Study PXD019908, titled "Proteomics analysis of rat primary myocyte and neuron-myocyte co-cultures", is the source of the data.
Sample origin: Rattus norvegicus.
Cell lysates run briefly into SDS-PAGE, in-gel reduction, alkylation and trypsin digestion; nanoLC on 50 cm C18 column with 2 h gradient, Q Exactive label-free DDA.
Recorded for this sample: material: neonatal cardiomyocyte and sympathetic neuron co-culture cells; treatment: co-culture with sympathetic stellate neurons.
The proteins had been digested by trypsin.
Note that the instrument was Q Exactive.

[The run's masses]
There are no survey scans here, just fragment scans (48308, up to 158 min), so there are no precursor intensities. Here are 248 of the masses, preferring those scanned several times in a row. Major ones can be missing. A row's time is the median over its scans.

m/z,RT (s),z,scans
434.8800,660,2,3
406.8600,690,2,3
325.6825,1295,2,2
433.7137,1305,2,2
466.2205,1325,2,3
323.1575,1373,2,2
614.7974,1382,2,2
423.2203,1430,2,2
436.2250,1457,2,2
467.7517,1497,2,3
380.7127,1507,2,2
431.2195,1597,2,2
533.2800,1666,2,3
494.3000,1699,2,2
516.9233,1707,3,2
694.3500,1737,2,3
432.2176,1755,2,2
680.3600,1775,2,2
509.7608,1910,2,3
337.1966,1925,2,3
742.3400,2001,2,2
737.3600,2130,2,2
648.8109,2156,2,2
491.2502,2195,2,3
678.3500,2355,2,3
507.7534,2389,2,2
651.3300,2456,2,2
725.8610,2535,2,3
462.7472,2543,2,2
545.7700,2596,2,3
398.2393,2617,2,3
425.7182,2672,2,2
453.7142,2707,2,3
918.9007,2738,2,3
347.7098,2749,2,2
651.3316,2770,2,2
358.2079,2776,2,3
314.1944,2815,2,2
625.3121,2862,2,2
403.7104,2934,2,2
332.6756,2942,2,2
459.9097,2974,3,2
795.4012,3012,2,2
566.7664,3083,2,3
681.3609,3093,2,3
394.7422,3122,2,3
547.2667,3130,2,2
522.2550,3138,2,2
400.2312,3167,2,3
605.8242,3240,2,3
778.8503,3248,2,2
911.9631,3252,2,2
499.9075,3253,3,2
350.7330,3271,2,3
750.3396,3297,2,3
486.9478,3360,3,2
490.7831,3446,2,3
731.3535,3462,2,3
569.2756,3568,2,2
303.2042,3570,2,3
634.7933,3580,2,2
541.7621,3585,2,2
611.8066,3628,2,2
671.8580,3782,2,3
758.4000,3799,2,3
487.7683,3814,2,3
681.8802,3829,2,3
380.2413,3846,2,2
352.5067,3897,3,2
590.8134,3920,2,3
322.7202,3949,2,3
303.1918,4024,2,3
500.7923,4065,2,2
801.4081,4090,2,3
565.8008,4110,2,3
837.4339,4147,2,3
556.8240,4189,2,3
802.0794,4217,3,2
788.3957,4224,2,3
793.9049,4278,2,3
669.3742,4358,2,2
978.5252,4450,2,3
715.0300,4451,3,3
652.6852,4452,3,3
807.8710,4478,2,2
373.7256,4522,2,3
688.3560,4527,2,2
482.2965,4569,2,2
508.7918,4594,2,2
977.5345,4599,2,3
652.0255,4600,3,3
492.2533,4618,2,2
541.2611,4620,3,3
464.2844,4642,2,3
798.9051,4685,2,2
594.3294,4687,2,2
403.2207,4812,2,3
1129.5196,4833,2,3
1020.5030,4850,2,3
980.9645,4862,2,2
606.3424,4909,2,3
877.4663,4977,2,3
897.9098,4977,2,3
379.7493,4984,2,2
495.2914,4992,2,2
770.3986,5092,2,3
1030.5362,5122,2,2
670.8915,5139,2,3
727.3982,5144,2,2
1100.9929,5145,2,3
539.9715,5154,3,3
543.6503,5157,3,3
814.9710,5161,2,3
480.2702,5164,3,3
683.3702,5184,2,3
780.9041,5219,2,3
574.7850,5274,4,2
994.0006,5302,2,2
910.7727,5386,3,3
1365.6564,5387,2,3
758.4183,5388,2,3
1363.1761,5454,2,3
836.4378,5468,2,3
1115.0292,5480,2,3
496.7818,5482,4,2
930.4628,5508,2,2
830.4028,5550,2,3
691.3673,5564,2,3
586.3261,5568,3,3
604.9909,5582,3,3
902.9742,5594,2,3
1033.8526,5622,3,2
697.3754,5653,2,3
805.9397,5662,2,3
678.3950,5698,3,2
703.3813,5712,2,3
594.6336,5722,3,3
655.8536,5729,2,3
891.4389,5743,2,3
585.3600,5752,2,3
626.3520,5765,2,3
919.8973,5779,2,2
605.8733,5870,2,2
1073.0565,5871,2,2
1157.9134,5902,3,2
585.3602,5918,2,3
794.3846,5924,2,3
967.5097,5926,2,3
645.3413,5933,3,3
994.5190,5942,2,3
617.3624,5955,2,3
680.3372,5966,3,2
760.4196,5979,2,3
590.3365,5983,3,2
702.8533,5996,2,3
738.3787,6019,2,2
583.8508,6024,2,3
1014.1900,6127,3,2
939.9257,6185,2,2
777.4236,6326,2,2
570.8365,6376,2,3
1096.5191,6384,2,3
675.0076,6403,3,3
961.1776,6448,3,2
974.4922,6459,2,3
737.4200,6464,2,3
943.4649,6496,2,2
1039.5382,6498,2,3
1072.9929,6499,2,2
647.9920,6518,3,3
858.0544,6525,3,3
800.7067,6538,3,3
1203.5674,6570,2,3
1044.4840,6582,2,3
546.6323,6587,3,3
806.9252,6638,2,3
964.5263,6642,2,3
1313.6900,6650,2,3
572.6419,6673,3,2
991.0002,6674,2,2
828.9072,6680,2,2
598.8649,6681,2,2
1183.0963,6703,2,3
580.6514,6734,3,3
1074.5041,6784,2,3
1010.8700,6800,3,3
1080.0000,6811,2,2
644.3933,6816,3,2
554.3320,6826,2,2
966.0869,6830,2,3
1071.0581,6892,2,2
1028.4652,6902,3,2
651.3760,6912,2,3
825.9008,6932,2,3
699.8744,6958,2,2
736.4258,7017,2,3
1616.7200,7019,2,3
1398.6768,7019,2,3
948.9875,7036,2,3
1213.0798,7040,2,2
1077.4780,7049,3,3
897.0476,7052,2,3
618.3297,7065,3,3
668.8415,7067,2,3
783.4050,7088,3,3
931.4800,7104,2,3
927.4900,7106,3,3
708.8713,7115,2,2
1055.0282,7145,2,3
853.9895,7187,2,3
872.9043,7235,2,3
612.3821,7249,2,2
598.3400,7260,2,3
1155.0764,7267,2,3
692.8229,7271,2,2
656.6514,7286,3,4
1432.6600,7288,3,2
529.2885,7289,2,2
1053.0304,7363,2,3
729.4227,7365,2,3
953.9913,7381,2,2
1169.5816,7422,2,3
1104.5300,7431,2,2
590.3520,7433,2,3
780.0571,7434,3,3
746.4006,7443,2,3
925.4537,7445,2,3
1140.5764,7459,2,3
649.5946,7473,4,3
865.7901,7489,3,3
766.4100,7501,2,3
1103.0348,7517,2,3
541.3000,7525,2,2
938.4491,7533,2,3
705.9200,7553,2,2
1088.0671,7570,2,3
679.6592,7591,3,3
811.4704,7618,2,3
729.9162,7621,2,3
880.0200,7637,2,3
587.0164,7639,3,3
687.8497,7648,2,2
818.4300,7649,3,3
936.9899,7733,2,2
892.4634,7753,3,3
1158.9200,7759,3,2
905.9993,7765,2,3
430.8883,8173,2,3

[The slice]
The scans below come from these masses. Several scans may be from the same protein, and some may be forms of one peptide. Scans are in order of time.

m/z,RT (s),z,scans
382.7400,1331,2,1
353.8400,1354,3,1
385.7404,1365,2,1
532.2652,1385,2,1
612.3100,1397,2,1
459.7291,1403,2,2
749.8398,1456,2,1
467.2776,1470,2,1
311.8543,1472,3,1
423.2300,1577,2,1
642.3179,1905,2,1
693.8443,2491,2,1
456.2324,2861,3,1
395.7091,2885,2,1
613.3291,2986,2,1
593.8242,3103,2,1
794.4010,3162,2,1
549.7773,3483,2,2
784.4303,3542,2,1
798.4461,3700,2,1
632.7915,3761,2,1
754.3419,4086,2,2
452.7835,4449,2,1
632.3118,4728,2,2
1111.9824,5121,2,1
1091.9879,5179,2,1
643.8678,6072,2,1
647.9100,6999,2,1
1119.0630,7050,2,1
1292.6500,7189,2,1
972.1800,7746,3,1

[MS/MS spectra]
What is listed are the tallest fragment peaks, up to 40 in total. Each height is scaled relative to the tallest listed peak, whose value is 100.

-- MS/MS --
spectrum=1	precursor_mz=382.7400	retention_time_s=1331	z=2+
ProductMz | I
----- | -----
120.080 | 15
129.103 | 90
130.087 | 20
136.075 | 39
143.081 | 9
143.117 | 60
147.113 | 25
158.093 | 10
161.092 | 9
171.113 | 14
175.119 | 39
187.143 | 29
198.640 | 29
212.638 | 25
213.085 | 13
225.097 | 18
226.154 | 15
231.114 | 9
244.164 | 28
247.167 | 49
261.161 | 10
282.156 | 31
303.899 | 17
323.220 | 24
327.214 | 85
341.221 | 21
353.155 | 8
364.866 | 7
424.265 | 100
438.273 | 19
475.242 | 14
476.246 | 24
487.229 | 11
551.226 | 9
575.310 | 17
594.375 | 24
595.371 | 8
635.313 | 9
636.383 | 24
Ion assignments:
mz,ion
147.113,y1+ +K
244.164,y2+ +P
341.221,y3+ +P
438.273,y4+ +P
594.375,y5+ +R
171.113,b2+ +AV
327.214,b3+ +R
424.265,b4+ +P
212.638,b4++
261.161,b5++ +P
129.103,y1-H2O+
130.087,y1-NH3+
226.154,y2-H2O+
143.117,a2+
Best hit: AVRPPPK (confidence 0.90)

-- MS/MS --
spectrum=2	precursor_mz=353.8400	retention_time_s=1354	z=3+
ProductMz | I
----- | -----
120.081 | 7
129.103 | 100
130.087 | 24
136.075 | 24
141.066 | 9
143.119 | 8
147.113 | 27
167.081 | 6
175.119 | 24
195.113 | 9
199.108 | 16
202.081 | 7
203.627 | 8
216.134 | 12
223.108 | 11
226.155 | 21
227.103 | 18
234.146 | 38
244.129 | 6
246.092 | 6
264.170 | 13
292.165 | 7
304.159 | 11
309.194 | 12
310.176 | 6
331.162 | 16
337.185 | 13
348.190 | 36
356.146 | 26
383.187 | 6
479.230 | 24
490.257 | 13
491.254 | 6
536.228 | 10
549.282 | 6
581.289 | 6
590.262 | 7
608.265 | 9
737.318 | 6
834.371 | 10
Ion assignments:
mz,ion
147.113,y1+ +K
234.146,y2+ +S
348.190,y3+ +N
479.230,y4+ +M
608.265,y5+ +E
737.318,y6+ +E
834.371,y7+ +P
226.155,b2+ +PK
581.289,b5+ +PEE
129.103,y1-H2O+
130.087,y1-NH3+
216.134,y2-H2O+
331.162,y3-NH3+
590.262,y5-H2O+
356.146,PEE internal
Best hit: PKPEEMNSK (confidence 0.99)

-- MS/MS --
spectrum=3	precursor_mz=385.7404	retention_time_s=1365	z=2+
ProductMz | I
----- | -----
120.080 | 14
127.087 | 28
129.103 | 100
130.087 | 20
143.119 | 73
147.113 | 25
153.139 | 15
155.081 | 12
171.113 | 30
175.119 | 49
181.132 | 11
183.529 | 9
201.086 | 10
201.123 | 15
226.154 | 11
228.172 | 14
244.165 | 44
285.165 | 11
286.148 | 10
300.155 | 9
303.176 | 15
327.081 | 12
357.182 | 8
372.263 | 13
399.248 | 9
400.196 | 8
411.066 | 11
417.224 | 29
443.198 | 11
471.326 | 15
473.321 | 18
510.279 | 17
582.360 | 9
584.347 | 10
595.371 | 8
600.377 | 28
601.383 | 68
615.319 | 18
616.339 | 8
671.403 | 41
Ion assignments:
mz,ion
147.113,y1+ +K
244.165,y2+ +P
372.263,y3+ +K
471.326,y4+ +V
600.377,y5+ +E
671.403,y6+ +A
171.113,b2+ +VA
300.155,b3+ +E
129.103,y1-H2O+
130.087,y1-NH3+
226.154,y2-H2O+
582.360,y5-H2O+
143.119,a2+
Best hit: VAEVKPK (confidence 0.99)

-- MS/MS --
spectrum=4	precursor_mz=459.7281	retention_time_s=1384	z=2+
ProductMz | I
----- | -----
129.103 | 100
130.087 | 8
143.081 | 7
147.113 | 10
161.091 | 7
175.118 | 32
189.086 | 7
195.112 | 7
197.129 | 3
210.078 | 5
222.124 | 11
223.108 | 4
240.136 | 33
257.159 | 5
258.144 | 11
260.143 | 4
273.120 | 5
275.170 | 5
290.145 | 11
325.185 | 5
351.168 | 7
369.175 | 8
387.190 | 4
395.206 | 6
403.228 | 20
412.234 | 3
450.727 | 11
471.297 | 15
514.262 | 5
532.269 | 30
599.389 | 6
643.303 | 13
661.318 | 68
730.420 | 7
Ion assignments:
mz,ion
175.118,y1+ +R
290.145,y2+ +D
403.228,y3+ +L
532.269,y4+ +E
661.318,y5+ +E
395.206,y6++ +K
258.144,b2+ +EK
387.190,b3+ +E
273.120,y2-NH3+
514.262,y4-H2O+
643.303,y5-H2O+
240.136,b2-H2O+
369.175,b3-H2O+
450.727,prec-H2O++
Best hit: EKEELDR (confidence 0.98)

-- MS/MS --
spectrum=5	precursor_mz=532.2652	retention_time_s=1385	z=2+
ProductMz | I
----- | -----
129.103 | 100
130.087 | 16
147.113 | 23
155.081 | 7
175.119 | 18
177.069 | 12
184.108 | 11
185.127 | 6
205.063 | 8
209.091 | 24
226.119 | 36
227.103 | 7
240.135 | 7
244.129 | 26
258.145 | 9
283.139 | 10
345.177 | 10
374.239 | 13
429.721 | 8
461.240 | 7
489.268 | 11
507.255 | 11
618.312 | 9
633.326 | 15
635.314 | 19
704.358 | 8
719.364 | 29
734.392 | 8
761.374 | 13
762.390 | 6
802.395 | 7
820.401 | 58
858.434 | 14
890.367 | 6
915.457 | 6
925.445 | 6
Ion assignments:
mz,ion
147.113,y1+ +K
374.239,y3+ +NI
489.268,y4+ +D
618.312,y5+ +E
719.364,y6+ +T
820.401,y7+ +T
244.129,b2+ +DK
345.177,b3+ +T
129.103,y1-H2O+
130.087,y1-NH3+
802.395,y7-H2O+
226.119,b2-H2O+
227.103,b2-NH3+
Best hit: DKTTEDNIK (confidence 0.99)

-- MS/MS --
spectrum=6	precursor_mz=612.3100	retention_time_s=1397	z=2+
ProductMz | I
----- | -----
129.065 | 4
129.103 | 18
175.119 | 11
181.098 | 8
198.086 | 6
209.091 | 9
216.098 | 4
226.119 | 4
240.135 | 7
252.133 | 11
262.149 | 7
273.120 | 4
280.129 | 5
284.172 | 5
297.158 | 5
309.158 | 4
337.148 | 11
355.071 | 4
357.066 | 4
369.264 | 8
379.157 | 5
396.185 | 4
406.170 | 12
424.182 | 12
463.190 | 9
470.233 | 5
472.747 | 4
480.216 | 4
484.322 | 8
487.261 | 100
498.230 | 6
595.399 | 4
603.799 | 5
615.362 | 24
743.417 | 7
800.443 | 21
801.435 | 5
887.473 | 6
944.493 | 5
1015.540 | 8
Ion assignments:
mz,ion
175.119,y1+ +R
262.149,y2+ +S
487.261,y4+ +PQ
615.362,y5+ +K
743.417,y6+ +Q
800.443,y7+ +G
887.473,y8+ +S
944.493,y9+ +G
472.747,y9++
1015.540,y10+ +A
209.091,b2+ +[-17.0265]-QP
280.129,b3+ +A
337.148,b4+ +G
424.182,b5+ +S
470.233,y4-NH3+
406.170,b5-H2O+
463.190,b6-H2O+
181.098,a2+
252.133,a3+
309.158,a4+
396.185,a5+
603.799,prec-NH3++
129.065,AG internal
198.086,QS-H2O internal
216.098,QS internal
226.119,PQ internal
273.120,SGQ internal
498.230,PAGSGQ internal
Best hit: [-17.0265]-QPAGSGQKPQSR (confidence 0.99)

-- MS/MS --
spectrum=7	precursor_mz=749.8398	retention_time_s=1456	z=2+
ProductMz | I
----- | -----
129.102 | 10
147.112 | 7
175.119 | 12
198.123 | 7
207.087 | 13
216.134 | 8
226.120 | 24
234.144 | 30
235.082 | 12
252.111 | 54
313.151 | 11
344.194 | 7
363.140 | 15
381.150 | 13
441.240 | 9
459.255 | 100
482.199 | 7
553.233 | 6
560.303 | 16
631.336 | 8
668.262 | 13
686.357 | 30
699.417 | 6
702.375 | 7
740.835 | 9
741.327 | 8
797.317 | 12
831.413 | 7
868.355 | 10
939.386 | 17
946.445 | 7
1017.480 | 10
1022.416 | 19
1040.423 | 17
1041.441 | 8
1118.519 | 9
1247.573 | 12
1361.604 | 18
Ion assignments:
mz,ion
147.112,y1+ +K
234.144,y2+ +S
459.255,y4+ +PQ
560.303,y5+ +T
631.336,y6+ +A
702.375,y7+ +A
831.413,y8+ +E
946.445,y9+ +D
1017.480,y10+ +A
1118.519,y11+ +T
1247.573,y12+ +E
1361.604,y13+ +N
252.111,b2+ +HN
381.150,b3+ +E
482.199,b4+ +T
553.233,b5+ +A
668.262,b6+ +D
797.317,b7+ +E
939.386,b9+ +AA
1040.423,b10+ +T
129.102,y1-H2O+
216.134,y2-H2O+
344.194,y3-H2O+
441.240,y4-H2O+
235.082,b2-NH3+
363.140,b3-H2O+
1022.416,b10-H2O+
740.835,prec-H2O++
741.327,prec-NH3++
198.123,PQ-CO internal
226.120,PQ internal
313.151,PQS internal
Best hit: HNETADEAATPQSK (confidence 0.99)

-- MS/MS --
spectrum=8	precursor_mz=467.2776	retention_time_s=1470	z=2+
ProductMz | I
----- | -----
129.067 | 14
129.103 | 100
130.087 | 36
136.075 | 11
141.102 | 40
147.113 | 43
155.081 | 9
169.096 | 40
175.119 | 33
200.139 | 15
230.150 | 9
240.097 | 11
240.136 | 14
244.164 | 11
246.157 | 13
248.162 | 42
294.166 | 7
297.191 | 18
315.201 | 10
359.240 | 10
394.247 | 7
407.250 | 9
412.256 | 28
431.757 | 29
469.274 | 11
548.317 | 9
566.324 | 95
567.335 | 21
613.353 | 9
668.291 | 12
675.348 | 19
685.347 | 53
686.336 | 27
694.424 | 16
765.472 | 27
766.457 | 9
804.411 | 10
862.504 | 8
Ion assignments:
mz,ion
147.113,y1+ +K
315.201,y3+ +PA
412.256,y4+ +P
469.274,y5+ +G
566.324,y6+ +P
694.424,y7+ +K
765.472,y8+ +A
862.504,y9+ +P
431.757,y9++
169.096,b2+ +AP
240.136,b3+ +A
129.103,y1-H2O+
130.087,y1-NH3+
200.139,y2-H2O+
297.191,y3-H2O+
141.102,a2+
155.081,PG internal
548.317,PAKPGP internal
Best hit: APAKPGPPAK (confidence 0.99)

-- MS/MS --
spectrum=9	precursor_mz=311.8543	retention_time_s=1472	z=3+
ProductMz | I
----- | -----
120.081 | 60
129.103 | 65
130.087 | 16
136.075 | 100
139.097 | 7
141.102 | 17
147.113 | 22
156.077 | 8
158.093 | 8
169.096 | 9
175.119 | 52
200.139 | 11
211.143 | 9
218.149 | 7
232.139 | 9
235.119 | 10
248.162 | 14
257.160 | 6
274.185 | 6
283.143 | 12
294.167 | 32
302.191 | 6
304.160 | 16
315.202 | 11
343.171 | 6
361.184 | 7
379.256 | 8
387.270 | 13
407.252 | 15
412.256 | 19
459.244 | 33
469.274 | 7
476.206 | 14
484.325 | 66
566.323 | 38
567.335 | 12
The same neutral mass as scan 8, at another charge and at about the same time. Recurring here: that scan's b2+, y1+, y3+, y4+, y5+ and y6+.
Ion assignments:
mz,ion
147.113,y1+ +K
218.149,y2+ +A
315.202,y3+ +P
412.256,y4+ +P
469.274,y5+ +G
566.323,y6+ +P
169.096,b2+ +AP
129.103,y1-H2O+
130.087,y1-NH3+
200.139,y2-H2O+
141.102,a2+
Best hit: APAKPGPPAK (confidence 0.99)

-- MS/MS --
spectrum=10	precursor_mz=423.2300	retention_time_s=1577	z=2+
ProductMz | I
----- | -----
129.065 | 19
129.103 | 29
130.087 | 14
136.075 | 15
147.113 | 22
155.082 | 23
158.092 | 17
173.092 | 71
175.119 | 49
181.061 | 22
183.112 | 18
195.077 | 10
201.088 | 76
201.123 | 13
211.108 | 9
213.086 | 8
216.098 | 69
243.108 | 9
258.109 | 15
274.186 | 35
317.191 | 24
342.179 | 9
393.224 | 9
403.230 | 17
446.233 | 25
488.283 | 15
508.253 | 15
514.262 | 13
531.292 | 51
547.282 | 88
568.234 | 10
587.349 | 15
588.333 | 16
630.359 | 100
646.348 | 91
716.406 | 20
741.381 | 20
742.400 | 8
Ion assignments:
mz,ion
175.119,y1+ +R
274.186,y2+ +V
403.230,y3+ +E
531.292,y4+ +Q
630.359,y5+ +V
216.098,b2+ +SQ
158.092,y1-NH3+
514.262,y4-NH3+
741.381,y6-NH3+
Best hit: SQVQEVR (confidence 0.90)

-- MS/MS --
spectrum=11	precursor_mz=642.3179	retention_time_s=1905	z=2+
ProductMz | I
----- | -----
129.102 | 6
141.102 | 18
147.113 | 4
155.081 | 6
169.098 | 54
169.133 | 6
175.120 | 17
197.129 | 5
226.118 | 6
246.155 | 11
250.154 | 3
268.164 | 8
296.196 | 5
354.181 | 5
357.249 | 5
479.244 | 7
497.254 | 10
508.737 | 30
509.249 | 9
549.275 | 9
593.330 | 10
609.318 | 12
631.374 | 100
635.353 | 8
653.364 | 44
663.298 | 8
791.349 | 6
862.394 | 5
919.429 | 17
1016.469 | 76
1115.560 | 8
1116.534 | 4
Ion assignments:
mz,ion
175.120,y1+ +R
246.155,y2+ +A
663.298,y6+
791.349,y7+ +Q
862.394,y8+ +A
919.429,y9+ +G
1016.469,y10+ +P
508.737,y10++
1115.560,y11+ +V
169.098,b2+ +AP
268.164,b3+ +V
549.275,y11-H2O++
250.154,b3-H2O+
141.102,a2+
155.081,PG internal
169.133,PV-CO internal
197.129,PV internal
226.118,PGA internal
Best hit: APVPGAQNSSEAR (confidence 0.99)

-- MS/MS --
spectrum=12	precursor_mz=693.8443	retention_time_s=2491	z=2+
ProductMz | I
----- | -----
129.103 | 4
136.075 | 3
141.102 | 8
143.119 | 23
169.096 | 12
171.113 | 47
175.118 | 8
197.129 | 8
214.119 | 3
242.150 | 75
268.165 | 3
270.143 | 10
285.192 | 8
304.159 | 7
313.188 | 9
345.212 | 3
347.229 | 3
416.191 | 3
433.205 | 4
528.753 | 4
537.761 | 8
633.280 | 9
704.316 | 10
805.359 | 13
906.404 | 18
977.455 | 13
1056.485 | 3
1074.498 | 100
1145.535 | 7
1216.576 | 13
Ion assignments:
mz,ion
175.118,y1+ +R
304.159,y2+ +E
433.205,y3+ +E
633.280,y5+ +AE
704.316,y6+ +A
805.359,y7+ +T
906.404,y8+ +T
977.455,y9+ +A
1074.498,y10+ +P
537.761,y10++
1145.535,y11+ +A
1216.576,y12+ +A
171.113,b2+ +AV
242.150,b3+ +A
313.188,b4+ +A
1056.485,y10-H2O+
528.753,y10-H2O++
143.119,a2+
285.192,a4+
141.102,AP-CO internal
169.096,AP internal
270.143,PAT internal
Best hit: AVAAPATTAAEEER (confidence 0.99)

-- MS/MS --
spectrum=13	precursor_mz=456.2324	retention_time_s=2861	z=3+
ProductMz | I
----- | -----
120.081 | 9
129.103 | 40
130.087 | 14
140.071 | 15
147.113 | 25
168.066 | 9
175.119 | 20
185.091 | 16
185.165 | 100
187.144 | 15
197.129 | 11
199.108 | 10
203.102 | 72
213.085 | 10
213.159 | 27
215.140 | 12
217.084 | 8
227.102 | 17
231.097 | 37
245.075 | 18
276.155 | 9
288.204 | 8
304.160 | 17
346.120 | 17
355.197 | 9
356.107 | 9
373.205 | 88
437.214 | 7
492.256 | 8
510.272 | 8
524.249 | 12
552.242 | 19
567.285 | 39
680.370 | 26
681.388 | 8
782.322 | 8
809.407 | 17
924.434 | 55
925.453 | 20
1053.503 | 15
Ion assignments:
mz,ion
147.113,y1+ +K
276.155,y2+ +E
373.205,y3+ +P
510.272,y4+ +H
567.285,y5+ +G
680.370,y6+ +L
809.407,y7+ +E
924.434,y8+ +D
1053.503,y9+ +E
213.159,b2+ +VL
129.103,y1-H2O+
130.087,y1-NH3+
355.197,y3-H2O+
492.256,y4-H2O+
185.165,a2+
187.144,LT-CO internal
197.129,LT-H2O internal
199.108,PE-CO internal
203.102,TE-CO internal
213.085,TE-H2O internal
215.140,LT internal
227.102,PE internal
231.097,TE internal
245.075,ED internal
437.214,ELGH internal
Best hit: VLTEDELGHPEK (confidence 0.99)

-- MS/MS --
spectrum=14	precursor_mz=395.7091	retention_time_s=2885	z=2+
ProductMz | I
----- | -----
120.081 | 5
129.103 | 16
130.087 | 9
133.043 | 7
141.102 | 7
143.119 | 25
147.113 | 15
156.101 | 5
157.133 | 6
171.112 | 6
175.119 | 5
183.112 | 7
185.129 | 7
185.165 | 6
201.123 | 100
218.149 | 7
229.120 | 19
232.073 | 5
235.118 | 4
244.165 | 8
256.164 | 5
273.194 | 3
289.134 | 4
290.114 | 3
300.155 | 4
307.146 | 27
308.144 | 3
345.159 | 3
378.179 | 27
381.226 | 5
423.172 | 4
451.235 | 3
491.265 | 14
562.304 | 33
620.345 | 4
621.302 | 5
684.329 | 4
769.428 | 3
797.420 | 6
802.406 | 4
Ion assignments:
mz,ion
147.113,y1+ +K
307.146,y2+ +C[+57.0215]
378.179,y3+ +A
491.265,y4+ +L
562.304,y5+ +A
229.120,b2+ +DL
300.155,b3+ +A
129.103,y1-H2O+
130.087,y1-NH3+
289.134,y2-H2O+
290.114,y2-NH3+
201.123,a2+
157.133,LA-CO internal
185.129,LA internal
256.164,ALA internal
345.159,LAC[+57.0215] internal
133.043,immonium C(cam)
Best hit: DLALAC[+57.0215]K (confidence 0.99)

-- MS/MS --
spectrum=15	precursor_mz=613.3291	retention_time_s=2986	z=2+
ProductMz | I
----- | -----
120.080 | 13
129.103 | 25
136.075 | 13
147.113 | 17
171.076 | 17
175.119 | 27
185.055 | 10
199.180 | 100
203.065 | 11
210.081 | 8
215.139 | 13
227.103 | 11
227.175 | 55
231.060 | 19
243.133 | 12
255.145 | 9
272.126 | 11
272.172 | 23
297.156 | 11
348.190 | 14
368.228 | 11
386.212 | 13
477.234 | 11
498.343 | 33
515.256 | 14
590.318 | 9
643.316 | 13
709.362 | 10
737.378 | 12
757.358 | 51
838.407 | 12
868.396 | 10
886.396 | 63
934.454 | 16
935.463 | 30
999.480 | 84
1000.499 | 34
Ion assignments:
mz,ion
175.119,y1+ +R
272.172,y2+ +P
386.212,y3+ +N
515.256,y4+ +E
643.316,y5+ +Q
757.358,y6+ +N
886.396,y7+ +E
999.480,y8+ +I
227.175,b2+ +LI
255.145,y2-NH3+
868.396,y7-H2O+
199.180,a2+
215.139,IE-CO internal
243.133,IE internal
Best hit: LIIENQENPR (confidence 0.99)

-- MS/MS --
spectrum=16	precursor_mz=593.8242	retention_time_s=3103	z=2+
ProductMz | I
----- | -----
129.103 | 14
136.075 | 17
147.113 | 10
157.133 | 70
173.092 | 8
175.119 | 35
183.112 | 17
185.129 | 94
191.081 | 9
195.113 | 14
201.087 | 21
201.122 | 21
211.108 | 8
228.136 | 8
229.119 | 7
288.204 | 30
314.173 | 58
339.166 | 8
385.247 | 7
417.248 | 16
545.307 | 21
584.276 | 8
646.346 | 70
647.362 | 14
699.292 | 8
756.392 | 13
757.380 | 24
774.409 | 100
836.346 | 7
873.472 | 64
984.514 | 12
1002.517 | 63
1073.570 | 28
Ion assignments:
mz,ion
175.119,y1+ +R
288.204,y2+ +L
417.248,y3+ +E
545.307,y4+ +Q
646.346,y5+ +T
774.409,y6+ +Q
873.472,y7+ +V
1002.517,y8+ +E
1073.570,y9+ +A
185.129,b2+ +LA
314.173,b3+ +E
756.392,y6-H2O+
757.380,y6-NH3+
984.514,y8-H2O+
157.133,a2+
173.092,AE-CO internal
201.087,AE internal
201.122,EV-CO internal
211.108,EV-H2O internal
228.136,VQ internal
229.119,EV internal
Best hit: LAEVQTQELR (confidence 0.99)

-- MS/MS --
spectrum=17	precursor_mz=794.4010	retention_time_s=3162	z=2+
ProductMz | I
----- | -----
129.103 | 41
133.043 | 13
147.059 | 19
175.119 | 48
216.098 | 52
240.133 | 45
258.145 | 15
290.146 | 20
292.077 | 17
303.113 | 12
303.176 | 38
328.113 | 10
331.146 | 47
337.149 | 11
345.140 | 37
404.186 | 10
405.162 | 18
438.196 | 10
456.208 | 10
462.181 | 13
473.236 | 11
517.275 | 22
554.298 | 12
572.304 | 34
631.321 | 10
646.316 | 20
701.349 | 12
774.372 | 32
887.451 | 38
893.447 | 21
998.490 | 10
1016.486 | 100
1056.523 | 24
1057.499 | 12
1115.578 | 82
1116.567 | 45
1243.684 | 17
Ion assignments:
mz,ion
175.119,y1+ +R
290.146,y2+ +D
404.186,y3+ +N
517.275,y4+ +L
646.316,y5+ +E
774.372,y6+ +Q
887.451,y7+ +L
1016.486,y8+ +E
1115.578,y9+ +V
1243.684,y10+ +K
216.098,b2+ +TN
345.140,b3+ +E
473.236,b4+ +K
572.304,b5+ +V
701.349,b6+ +E
998.490,y8-H2O+
328.113,b3-NH3+
456.208,b4-NH3+
554.298,b5-H2O+
240.133,EK-H2O internal
258.145,EK internal
Best hit: TNEKVELQELNDR (confidence 0.99)

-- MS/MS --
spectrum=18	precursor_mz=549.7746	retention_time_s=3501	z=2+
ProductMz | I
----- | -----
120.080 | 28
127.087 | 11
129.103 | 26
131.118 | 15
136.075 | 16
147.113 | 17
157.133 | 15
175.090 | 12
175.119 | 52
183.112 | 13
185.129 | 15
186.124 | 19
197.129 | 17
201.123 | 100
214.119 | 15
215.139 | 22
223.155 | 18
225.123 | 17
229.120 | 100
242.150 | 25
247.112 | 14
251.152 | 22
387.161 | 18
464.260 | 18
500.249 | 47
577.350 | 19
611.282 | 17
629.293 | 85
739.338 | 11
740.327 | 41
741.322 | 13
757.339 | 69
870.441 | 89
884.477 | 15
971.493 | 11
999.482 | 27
Ion assignments:
mz,ion
175.119,y1+ +R
387.161,y3+ +N[-17.0265]D
500.249,y4+ +L
629.293,y5+ +E
757.339,y6+ +Q
870.441,y7+ +L
999.482,y8+ +E
229.120,b2+ +VE
611.282,y5-H2O+
739.338,y6-H2O+
740.327,y6-NH3+
201.123,a2+
242.150,LQ internal
Best hit: VELQELN[-17.0265]DR (confidence 0.75)

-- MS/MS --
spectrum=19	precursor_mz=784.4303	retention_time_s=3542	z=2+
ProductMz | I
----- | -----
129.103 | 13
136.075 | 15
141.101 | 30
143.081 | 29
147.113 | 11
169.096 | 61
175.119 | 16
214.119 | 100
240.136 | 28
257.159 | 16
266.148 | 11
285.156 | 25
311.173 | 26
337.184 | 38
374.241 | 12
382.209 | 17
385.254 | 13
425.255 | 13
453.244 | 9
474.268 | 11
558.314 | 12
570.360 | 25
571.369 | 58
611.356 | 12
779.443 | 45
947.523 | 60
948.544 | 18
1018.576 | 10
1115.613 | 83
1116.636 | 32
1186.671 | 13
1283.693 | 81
Ion assignments:
mz,ion
175.119,y1+ +R
385.254,y3+ +PL
611.356,y5+ +PE
779.443,y7+ +PA
947.523,y9+ +PA
474.268,y9++
1018.576,y10+ +A
1115.613,y11+ +P
558.314,y11++
1186.671,y12+ +A
1283.693,y13+ +P
143.081,b2+ +AA
214.119,b3+ +A
285.156,b4+ +A
382.209,b5+ +P
453.244,b6+ +A
257.159,a4+
141.101,AP-CO internal
169.096,AP internal
240.136,AAP internal
266.148,PAP internal
311.173,AAAP internal
337.184,APAP internal
Best hit: AAAAPAPAPAPAPEPLR (confidence 0.99)

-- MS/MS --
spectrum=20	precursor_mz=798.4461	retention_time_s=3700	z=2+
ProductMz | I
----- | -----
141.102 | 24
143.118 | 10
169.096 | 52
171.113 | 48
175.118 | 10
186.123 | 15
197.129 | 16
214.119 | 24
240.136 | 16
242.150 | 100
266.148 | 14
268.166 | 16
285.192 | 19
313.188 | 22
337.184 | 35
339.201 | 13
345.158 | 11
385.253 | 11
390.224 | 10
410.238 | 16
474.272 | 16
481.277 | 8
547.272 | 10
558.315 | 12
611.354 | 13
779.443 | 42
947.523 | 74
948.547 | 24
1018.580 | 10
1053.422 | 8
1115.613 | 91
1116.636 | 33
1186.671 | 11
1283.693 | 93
Ion assignments:
mz,ion
175.118,y1+ +R
385.253,y3+ +PL
611.354,y5+ +PE
779.443,y7+ +PA
947.523,y9+ +PA
474.272,y9++
1018.580,y10+ +A
1115.613,y11+ +P
558.315,y11++
1186.671,y12+ +A
1283.693,y13+ +P
171.113,b2+ +VA
242.150,b3+ +A
313.188,b4+ +A
410.238,b5+ +P
481.277,b6+ +A
143.118,a2+
285.192,a4+
141.102,AP-CO internal
169.096,AP internal
214.119,AAA internal
240.136,AAP internal
266.148,PAP internal
Best hit: VAAAPAPAPAPAPEPLR (confidence 0.99)

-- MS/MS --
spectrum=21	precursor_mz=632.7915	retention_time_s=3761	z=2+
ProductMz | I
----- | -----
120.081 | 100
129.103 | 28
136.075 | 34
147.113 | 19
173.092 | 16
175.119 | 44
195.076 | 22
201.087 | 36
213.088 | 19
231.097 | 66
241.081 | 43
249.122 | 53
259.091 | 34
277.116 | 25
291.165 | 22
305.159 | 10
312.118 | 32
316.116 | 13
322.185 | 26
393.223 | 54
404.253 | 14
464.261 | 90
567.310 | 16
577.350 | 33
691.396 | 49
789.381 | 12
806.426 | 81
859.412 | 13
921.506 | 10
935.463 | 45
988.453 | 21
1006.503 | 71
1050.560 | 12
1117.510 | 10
Ion assignments:
mz,ion
147.113,y1+ +K
291.165,y3+ +GS
404.253,y4+ +L
567.310,y5+ +Y
859.412,y7+ +YE
988.453,y8+ +E
1117.510,y9+ +E
277.116,b2+ +FE
129.103,y1-H2O+
249.122,a2+
120.081,immonium F
136.075,immonium Y
Best hit: FEEYEYLGSK (confidence 0.99)

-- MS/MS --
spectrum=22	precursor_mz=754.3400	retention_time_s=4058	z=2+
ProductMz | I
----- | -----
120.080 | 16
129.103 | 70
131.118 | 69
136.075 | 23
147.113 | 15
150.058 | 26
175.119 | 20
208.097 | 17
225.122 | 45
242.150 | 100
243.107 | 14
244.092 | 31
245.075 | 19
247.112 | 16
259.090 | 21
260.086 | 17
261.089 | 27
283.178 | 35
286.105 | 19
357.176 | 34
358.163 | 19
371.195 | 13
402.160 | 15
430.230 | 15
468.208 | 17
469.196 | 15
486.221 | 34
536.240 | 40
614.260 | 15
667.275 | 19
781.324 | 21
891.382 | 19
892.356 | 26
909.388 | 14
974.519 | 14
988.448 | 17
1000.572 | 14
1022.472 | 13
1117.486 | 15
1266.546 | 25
Ion assignments:
mz,ion
150.058,y1+ +M
536.240,y4+ +KEE
667.275,y5+ +M
781.324,y6+ +N
909.388,y7+ +Q
1022.472,y8+ +I
1266.546,y10+ +DE
242.150,b2+ +LQ
357.176,b3+ +D
486.221,b4+ +E
261.089,y2-H2O+
891.382,y7-H2O+
892.356,y7-NH3+
225.122,b2-NH3+
468.208,b4-H2O+
469.196,b4-NH3+
243.107,QN internal
244.092,QD internal
245.075,DE internal
358.163,DEI internal
371.195,EIQ internal
Best hit: LQDEIQNMKEEM (confidence 0.99)

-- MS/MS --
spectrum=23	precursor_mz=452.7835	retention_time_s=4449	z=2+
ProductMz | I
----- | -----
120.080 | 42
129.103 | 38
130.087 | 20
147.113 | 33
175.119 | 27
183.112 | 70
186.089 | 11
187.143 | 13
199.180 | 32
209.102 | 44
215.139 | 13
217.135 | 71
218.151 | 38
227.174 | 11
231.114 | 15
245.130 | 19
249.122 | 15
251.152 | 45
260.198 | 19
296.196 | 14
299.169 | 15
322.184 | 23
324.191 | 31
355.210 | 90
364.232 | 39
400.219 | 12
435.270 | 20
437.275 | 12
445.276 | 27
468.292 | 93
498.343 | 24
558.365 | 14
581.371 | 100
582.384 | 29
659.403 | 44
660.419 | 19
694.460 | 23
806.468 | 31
Ion assignments:
mz,ion
147.113,y1+ +K
218.151,y2+ +A
355.210,y3+ +H
468.292,y4+ +L
581.371,y5+ +L
694.460,y6+ +I
324.191,b3+ +[-17.0265]-QVI
437.275,b4+ +L
129.103,y1-H2O+
130.087,y1-NH3+
183.112,a2+
296.196,a3+
199.180,IL-CO internal
209.102,HA internal
227.174,IL internal
251.152,LH internal
322.184,LHA internal
364.232,LLH internal
435.270,LLHA internal
Best hit: [-17.0265]-QVILLHAK (confidence 0.99)

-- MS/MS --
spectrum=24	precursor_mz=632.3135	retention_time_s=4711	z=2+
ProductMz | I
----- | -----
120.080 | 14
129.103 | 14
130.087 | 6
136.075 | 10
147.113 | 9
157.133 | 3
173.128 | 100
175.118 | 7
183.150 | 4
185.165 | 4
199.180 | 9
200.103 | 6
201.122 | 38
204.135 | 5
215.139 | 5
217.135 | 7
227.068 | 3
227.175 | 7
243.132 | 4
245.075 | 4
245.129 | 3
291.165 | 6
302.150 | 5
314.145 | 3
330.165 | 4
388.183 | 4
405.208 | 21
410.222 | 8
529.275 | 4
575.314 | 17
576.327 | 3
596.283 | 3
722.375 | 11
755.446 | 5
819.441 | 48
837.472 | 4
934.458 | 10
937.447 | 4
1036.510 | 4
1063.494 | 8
Ion assignments:
mz,ion
147.113,y1+ +K
204.135,y2+ +G
291.165,y3+ +S
405.208,y4+ +N
575.314,y6+ +GI
722.375,y7+ +F
819.441,y8+ +P
410.222,y8++
934.458,y9+ +D
1063.494,y10+ +E
201.122,b2+ +SL
330.165,b3+ +E
129.103,y1-H2O+
130.087,y1-NH3+
388.183,y4-NH3+
173.128,a2+
215.139,LE-CO internal
217.135,PF-CO internal
227.068,ED-H2O internal
243.132,LE internal
245.075,ED internal
245.129,PF internal
302.150,PFG internal
529.275,PFGIN internal
120.080,immonium F
Best hit: SLEDPFGINSGK (confidence 0.99)

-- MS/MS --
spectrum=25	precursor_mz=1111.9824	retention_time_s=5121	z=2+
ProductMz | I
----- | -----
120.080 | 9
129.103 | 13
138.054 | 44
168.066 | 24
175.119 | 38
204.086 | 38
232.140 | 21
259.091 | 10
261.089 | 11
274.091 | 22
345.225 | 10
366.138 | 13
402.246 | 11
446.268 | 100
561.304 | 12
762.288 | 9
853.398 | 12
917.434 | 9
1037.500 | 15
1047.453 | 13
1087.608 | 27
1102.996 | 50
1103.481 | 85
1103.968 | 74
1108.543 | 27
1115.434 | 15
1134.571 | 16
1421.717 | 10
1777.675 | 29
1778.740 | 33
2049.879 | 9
Ion assignments:
mz,ion
175.119,y1+ +R
232.140,y2+ +G
345.225,y3+ +I
446.268,y4+ +T
561.304,y5+ +D
1037.500,y9+
1108.543,y10+ +A
1421.717,y13+ +ALE
1047.453,y18++
261.089,b2+ +EM
1115.434,b9+
1777.675,b15+
1102.996,prec-H2O++
1103.481,prec-NH3++
120.080,immonium F
Best hit: EMEENFALEAANYQDTIGR + a sodium ion in place of a proton (+21.982 Da) (site open) (confidence 0.90)

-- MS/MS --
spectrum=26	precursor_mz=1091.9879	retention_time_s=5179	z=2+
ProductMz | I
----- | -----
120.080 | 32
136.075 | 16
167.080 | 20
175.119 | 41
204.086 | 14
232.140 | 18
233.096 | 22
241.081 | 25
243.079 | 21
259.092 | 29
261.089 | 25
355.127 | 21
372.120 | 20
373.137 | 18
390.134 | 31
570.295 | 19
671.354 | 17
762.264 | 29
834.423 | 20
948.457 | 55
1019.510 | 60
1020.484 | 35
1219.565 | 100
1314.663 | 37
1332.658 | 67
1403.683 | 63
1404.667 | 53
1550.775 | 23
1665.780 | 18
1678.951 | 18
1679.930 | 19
Compared with scan 25, this peptide measures about 39.99 Da lighter. Recurring here: scan 25's b2+, y1+ and y2+.
Ion assignments:
mz,ion
175.119,y1+ +R
232.140,y2+ +G
671.354,y6+
834.423,y7+ +Y
948.457,y8+ +N
1019.510,y9+ +A
1219.565,y11+ +EA
1332.658,y12+ +L
1403.683,y13+ +A
1550.775,y14+ +F
261.089,b2+ +EM
390.134,b3+ +E
1314.663,y12-H2O+
243.079,b2-H2O+
372.120,b3-H2O+
762.264,b6-H2O+
233.096,a2+
241.081,EE-H2O internal
259.092,EE internal
355.127,EEN-H2O internal
373.137,EEN internal
120.080,immonium F
136.075,immonium Y
Best hit: EMEENFALEAANYQD[-18.0106]TIGR (confidence 0.80); or EMEENFALEAANYQDT[-18.0106]IGR (confidence 0.05)

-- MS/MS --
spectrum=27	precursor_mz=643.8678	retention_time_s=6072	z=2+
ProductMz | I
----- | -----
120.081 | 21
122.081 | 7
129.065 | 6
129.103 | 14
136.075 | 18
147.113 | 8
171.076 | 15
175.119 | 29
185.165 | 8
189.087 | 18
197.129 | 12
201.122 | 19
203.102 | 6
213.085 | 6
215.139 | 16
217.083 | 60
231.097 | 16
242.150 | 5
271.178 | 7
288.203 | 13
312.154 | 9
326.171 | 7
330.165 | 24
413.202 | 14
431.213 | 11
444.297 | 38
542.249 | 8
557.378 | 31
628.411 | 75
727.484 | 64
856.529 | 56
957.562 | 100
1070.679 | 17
Ion assignments:
mz,ion
175.119,y1+ +R
288.203,y2+ +L
444.297,y4+ +GV
557.378,y5+ +L
628.411,y6+ +A
727.484,y7+ +V
856.529,y8+ +E
957.562,y9+ +T
217.083,b2+ +TD
330.165,b3+ +I
431.213,b4+ +T
271.178,y2-NH3+
312.154,b3-H2O+
413.202,b4-H2O+
542.249,b5-H2O+
189.087,a2+
197.129,IT-H2O internal
203.102,TE-CO internal
213.085,TE-H2O internal
215.139,IT internal
231.097,TE internal
242.150,ALG internal
Best hit: TDITEVALGVLR (confidence 0.99)

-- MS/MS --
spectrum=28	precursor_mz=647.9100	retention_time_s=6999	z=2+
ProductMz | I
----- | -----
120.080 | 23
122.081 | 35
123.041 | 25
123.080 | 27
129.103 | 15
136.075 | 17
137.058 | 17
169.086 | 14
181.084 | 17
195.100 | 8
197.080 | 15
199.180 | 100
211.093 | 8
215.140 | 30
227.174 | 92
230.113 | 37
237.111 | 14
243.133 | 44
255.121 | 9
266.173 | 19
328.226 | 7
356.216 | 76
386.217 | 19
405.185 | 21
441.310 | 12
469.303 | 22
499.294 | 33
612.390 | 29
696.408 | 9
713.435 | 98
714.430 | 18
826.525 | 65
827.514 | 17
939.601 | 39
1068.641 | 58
Ion assignments:
mz,ion
230.113,y2+ +PN
386.217,y3+ +R
499.294,y4+ +I
612.390,y5+ +L
713.435,y6+ +T
826.525,y7+ +L
939.601,y8+ +L
1068.641,y9+ +E
227.174,b2+ +IL
356.216,b3+ +E
469.303,b4+ +L
696.408,y6-NH3+
199.180,a2+
328.226,a3+
441.310,a4+
215.140,LT internal
243.133,LE internal
Best hit: ILELLTLIRPN (confidence 0.99)

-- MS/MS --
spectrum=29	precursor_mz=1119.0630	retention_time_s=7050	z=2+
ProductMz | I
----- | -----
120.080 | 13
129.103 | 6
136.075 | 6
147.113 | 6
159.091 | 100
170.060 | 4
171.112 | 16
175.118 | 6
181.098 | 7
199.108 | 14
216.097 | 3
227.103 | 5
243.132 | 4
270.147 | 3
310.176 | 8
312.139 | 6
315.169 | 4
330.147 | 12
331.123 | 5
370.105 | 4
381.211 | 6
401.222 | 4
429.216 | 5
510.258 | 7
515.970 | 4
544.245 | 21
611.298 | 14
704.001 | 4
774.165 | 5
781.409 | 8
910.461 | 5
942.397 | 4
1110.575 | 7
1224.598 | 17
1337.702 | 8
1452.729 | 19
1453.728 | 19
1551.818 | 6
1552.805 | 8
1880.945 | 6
Ion assignments:
mz,ion
147.113,y1+ +K
310.176,y2+ +Y
381.211,y3+ +A
510.258,y4+ +E
611.298,y5+ +T
781.409,y7+ +GL
910.461,y8+ +E
1110.575,y10+ +SL
1224.598,y11+ +N
1337.702,y12+ +I
1452.729,y13+ +D
1551.818,y14+ +V
1880.945,y17+ +PTM
171.112,b2+ +AV
129.103,y1-H2O+
181.098,PT-H2O internal
199.108,PT internal
243.132,LE internal
312.139,PTM-H2O internal
315.169,INS internal
330.147,PTM internal
429.216,PTMV internal
544.245,PTMVD internal
136.075,immonium Y
159.091,immonium W
1453.728,y13+ isotope
Best hit: AVWPTMVDINSLEGLTEAYK (confidence 0.99)

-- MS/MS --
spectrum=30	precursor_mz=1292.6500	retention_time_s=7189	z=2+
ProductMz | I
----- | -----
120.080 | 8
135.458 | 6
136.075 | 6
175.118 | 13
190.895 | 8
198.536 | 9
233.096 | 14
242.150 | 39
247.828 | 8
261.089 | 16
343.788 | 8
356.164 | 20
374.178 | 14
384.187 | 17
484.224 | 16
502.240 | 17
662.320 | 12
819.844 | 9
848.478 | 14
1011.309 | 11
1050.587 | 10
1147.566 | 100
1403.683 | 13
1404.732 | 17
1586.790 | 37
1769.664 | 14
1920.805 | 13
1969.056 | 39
Ion assignments:
mz,ion
175.118,y1+ +R
848.478,y7+
1147.566,y10+ +PSD
261.089,b2+ +EM
374.178,b3+ +I
502.240,b4+ +Q
356.164,b3-H2O+
484.224,b4-H2O+
233.096,a2+
242.150,IQ internal
384.187,PGTQ internal
120.080,immonium F
Best hit: EMIQLPGTQPILDPSDFLGLQDR via the M+1 peak (confidence 0.45); or EMIQLPGTQ[+0.9840]PILDPSDFLGLQDR (confidence 0.40)

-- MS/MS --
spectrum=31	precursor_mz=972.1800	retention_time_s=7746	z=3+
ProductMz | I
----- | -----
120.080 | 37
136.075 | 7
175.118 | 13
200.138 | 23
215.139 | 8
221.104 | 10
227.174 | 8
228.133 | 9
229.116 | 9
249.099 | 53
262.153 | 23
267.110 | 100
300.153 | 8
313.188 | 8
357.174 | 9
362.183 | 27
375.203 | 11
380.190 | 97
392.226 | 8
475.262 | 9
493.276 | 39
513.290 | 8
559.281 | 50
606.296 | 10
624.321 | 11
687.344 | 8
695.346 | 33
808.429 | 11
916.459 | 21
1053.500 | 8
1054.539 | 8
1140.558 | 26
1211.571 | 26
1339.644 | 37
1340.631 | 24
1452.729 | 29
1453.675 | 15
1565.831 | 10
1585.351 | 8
Ion assignments: no assignments
Best hit: unidentified

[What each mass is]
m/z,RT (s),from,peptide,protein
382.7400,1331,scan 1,AVRPPPK,Nolc1
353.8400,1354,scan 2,PKPEEMNSK,Myl4
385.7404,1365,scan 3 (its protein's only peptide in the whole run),VAEVKPK,Daam1 (rests on one peptide)
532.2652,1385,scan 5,DKTTEDNIK,St13
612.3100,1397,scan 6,[-17.0265]-QPAGSGQKPQSR,Nolc1
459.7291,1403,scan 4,EKEELDR,Cdc37 (or a close relative)
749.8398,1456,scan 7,HNETADEAATPQSK,Nolc1
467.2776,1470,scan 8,APAKPGPPAK,Nolc1
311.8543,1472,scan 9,APAKPGPPAK,Nolc1
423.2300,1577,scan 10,SQVQEVR,Diablol1
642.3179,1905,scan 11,APVPGAQNSSEAR,Stoml2
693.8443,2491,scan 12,AVAAPATTAAEEER,Slc7a5
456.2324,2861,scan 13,VLTEDELGHPEK,Fdps
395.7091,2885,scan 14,DLALAC[+57.0215]K,St13
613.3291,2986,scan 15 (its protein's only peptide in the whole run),LIIENQENPR,Lyrm4 (rests on one peptide)
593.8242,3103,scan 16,LAEVQTQELR,Diablol1
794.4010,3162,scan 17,TNEKVELQELNDR,Vim (or a close relative)
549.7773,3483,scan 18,VELQELN[-17.0265]DR (uncertain),"Vim (or a close relative), if the peptide is right"
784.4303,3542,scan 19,AAAAPAPAPAPAPEPLR,a variant or close relative of Myl4
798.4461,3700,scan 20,VAAAPAPAPAPAPEPLR,Myl4
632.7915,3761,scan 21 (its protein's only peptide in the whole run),FEEYEYLGSK,P3h2 (rests on one peptide)
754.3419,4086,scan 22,LQDEIQNMKEEM,Vim
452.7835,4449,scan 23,[-17.0265]-QVILLHAK,Dcakd
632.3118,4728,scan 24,SLEDPFGINSGK,Itga1
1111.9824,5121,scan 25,EMEENFALEAANYQDTIGR with a sodium ion in place of a proton (+21.982 Da); the site is not settled,Vim
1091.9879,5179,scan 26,EMEENFALEAANYQD[-18.0106]TIGR (site uncertain),Vim
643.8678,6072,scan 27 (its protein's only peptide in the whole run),TDITEVALGVLR,Fdxr (rests on one peptide)
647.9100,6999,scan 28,ILELLTLIRPN,Acox1
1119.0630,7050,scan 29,AVWPTMVDINSLEGLTEAYK,Acox1
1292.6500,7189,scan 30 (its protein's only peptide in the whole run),EMIQLPGTQPILDPSDFLGLQDR via the M+1 peak (uncertain),Fdxr (rests on one peptide)
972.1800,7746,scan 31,not assigned,-

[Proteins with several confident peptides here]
- Scans 1, 6, 7, 8 and 9: 4 peptides of Nucleolar and coiled-body phosphoprotein 1 (Nolc1, P41777). These scans cover residues 159-165, 205-214, 417-428 and 593-606 of its 704 residues.
- Scans 2, 19 and 20: 3 peptides of Myosin light chain 4 (Myl4, P17209) or of its close relatives.
- Scans 5 and 14: 2 peptides of Hsc70-interacting protein (St13, P50503). These scans cover residues 61-69 and 203-209 of its 368 residues.
- Scans 10 and 16: 2 peptides of Diablo IAP-binding mitochondrial protein (Diablol1, D4A7Z5). These scans cover residues 207-213 and 223-232 of its 253 residues.
- Scans 17, 22, 25 and 26: 3 peptides of Vimentin (Vim, P31000). These scans cover residues 101-113 and 346-376 of its 466 residues. 1 of the peptides could also come from a close relative. Scan 18 may belong here too.
- Scans 27 and 30: 2 peptides of NADPH:adrenodoxin oxidoreductase, mitochondrial (Fdxr, P56522). These scans cover residues 208-219 and 246-268 of its 494 residues.
- Scans 28 and 29: 2 peptides of Peroxisomal acyl-coenzyme A oxidase 1 (Acox1, P07872). These scans cover residues 469-488 and 592-602 of its 661 residues.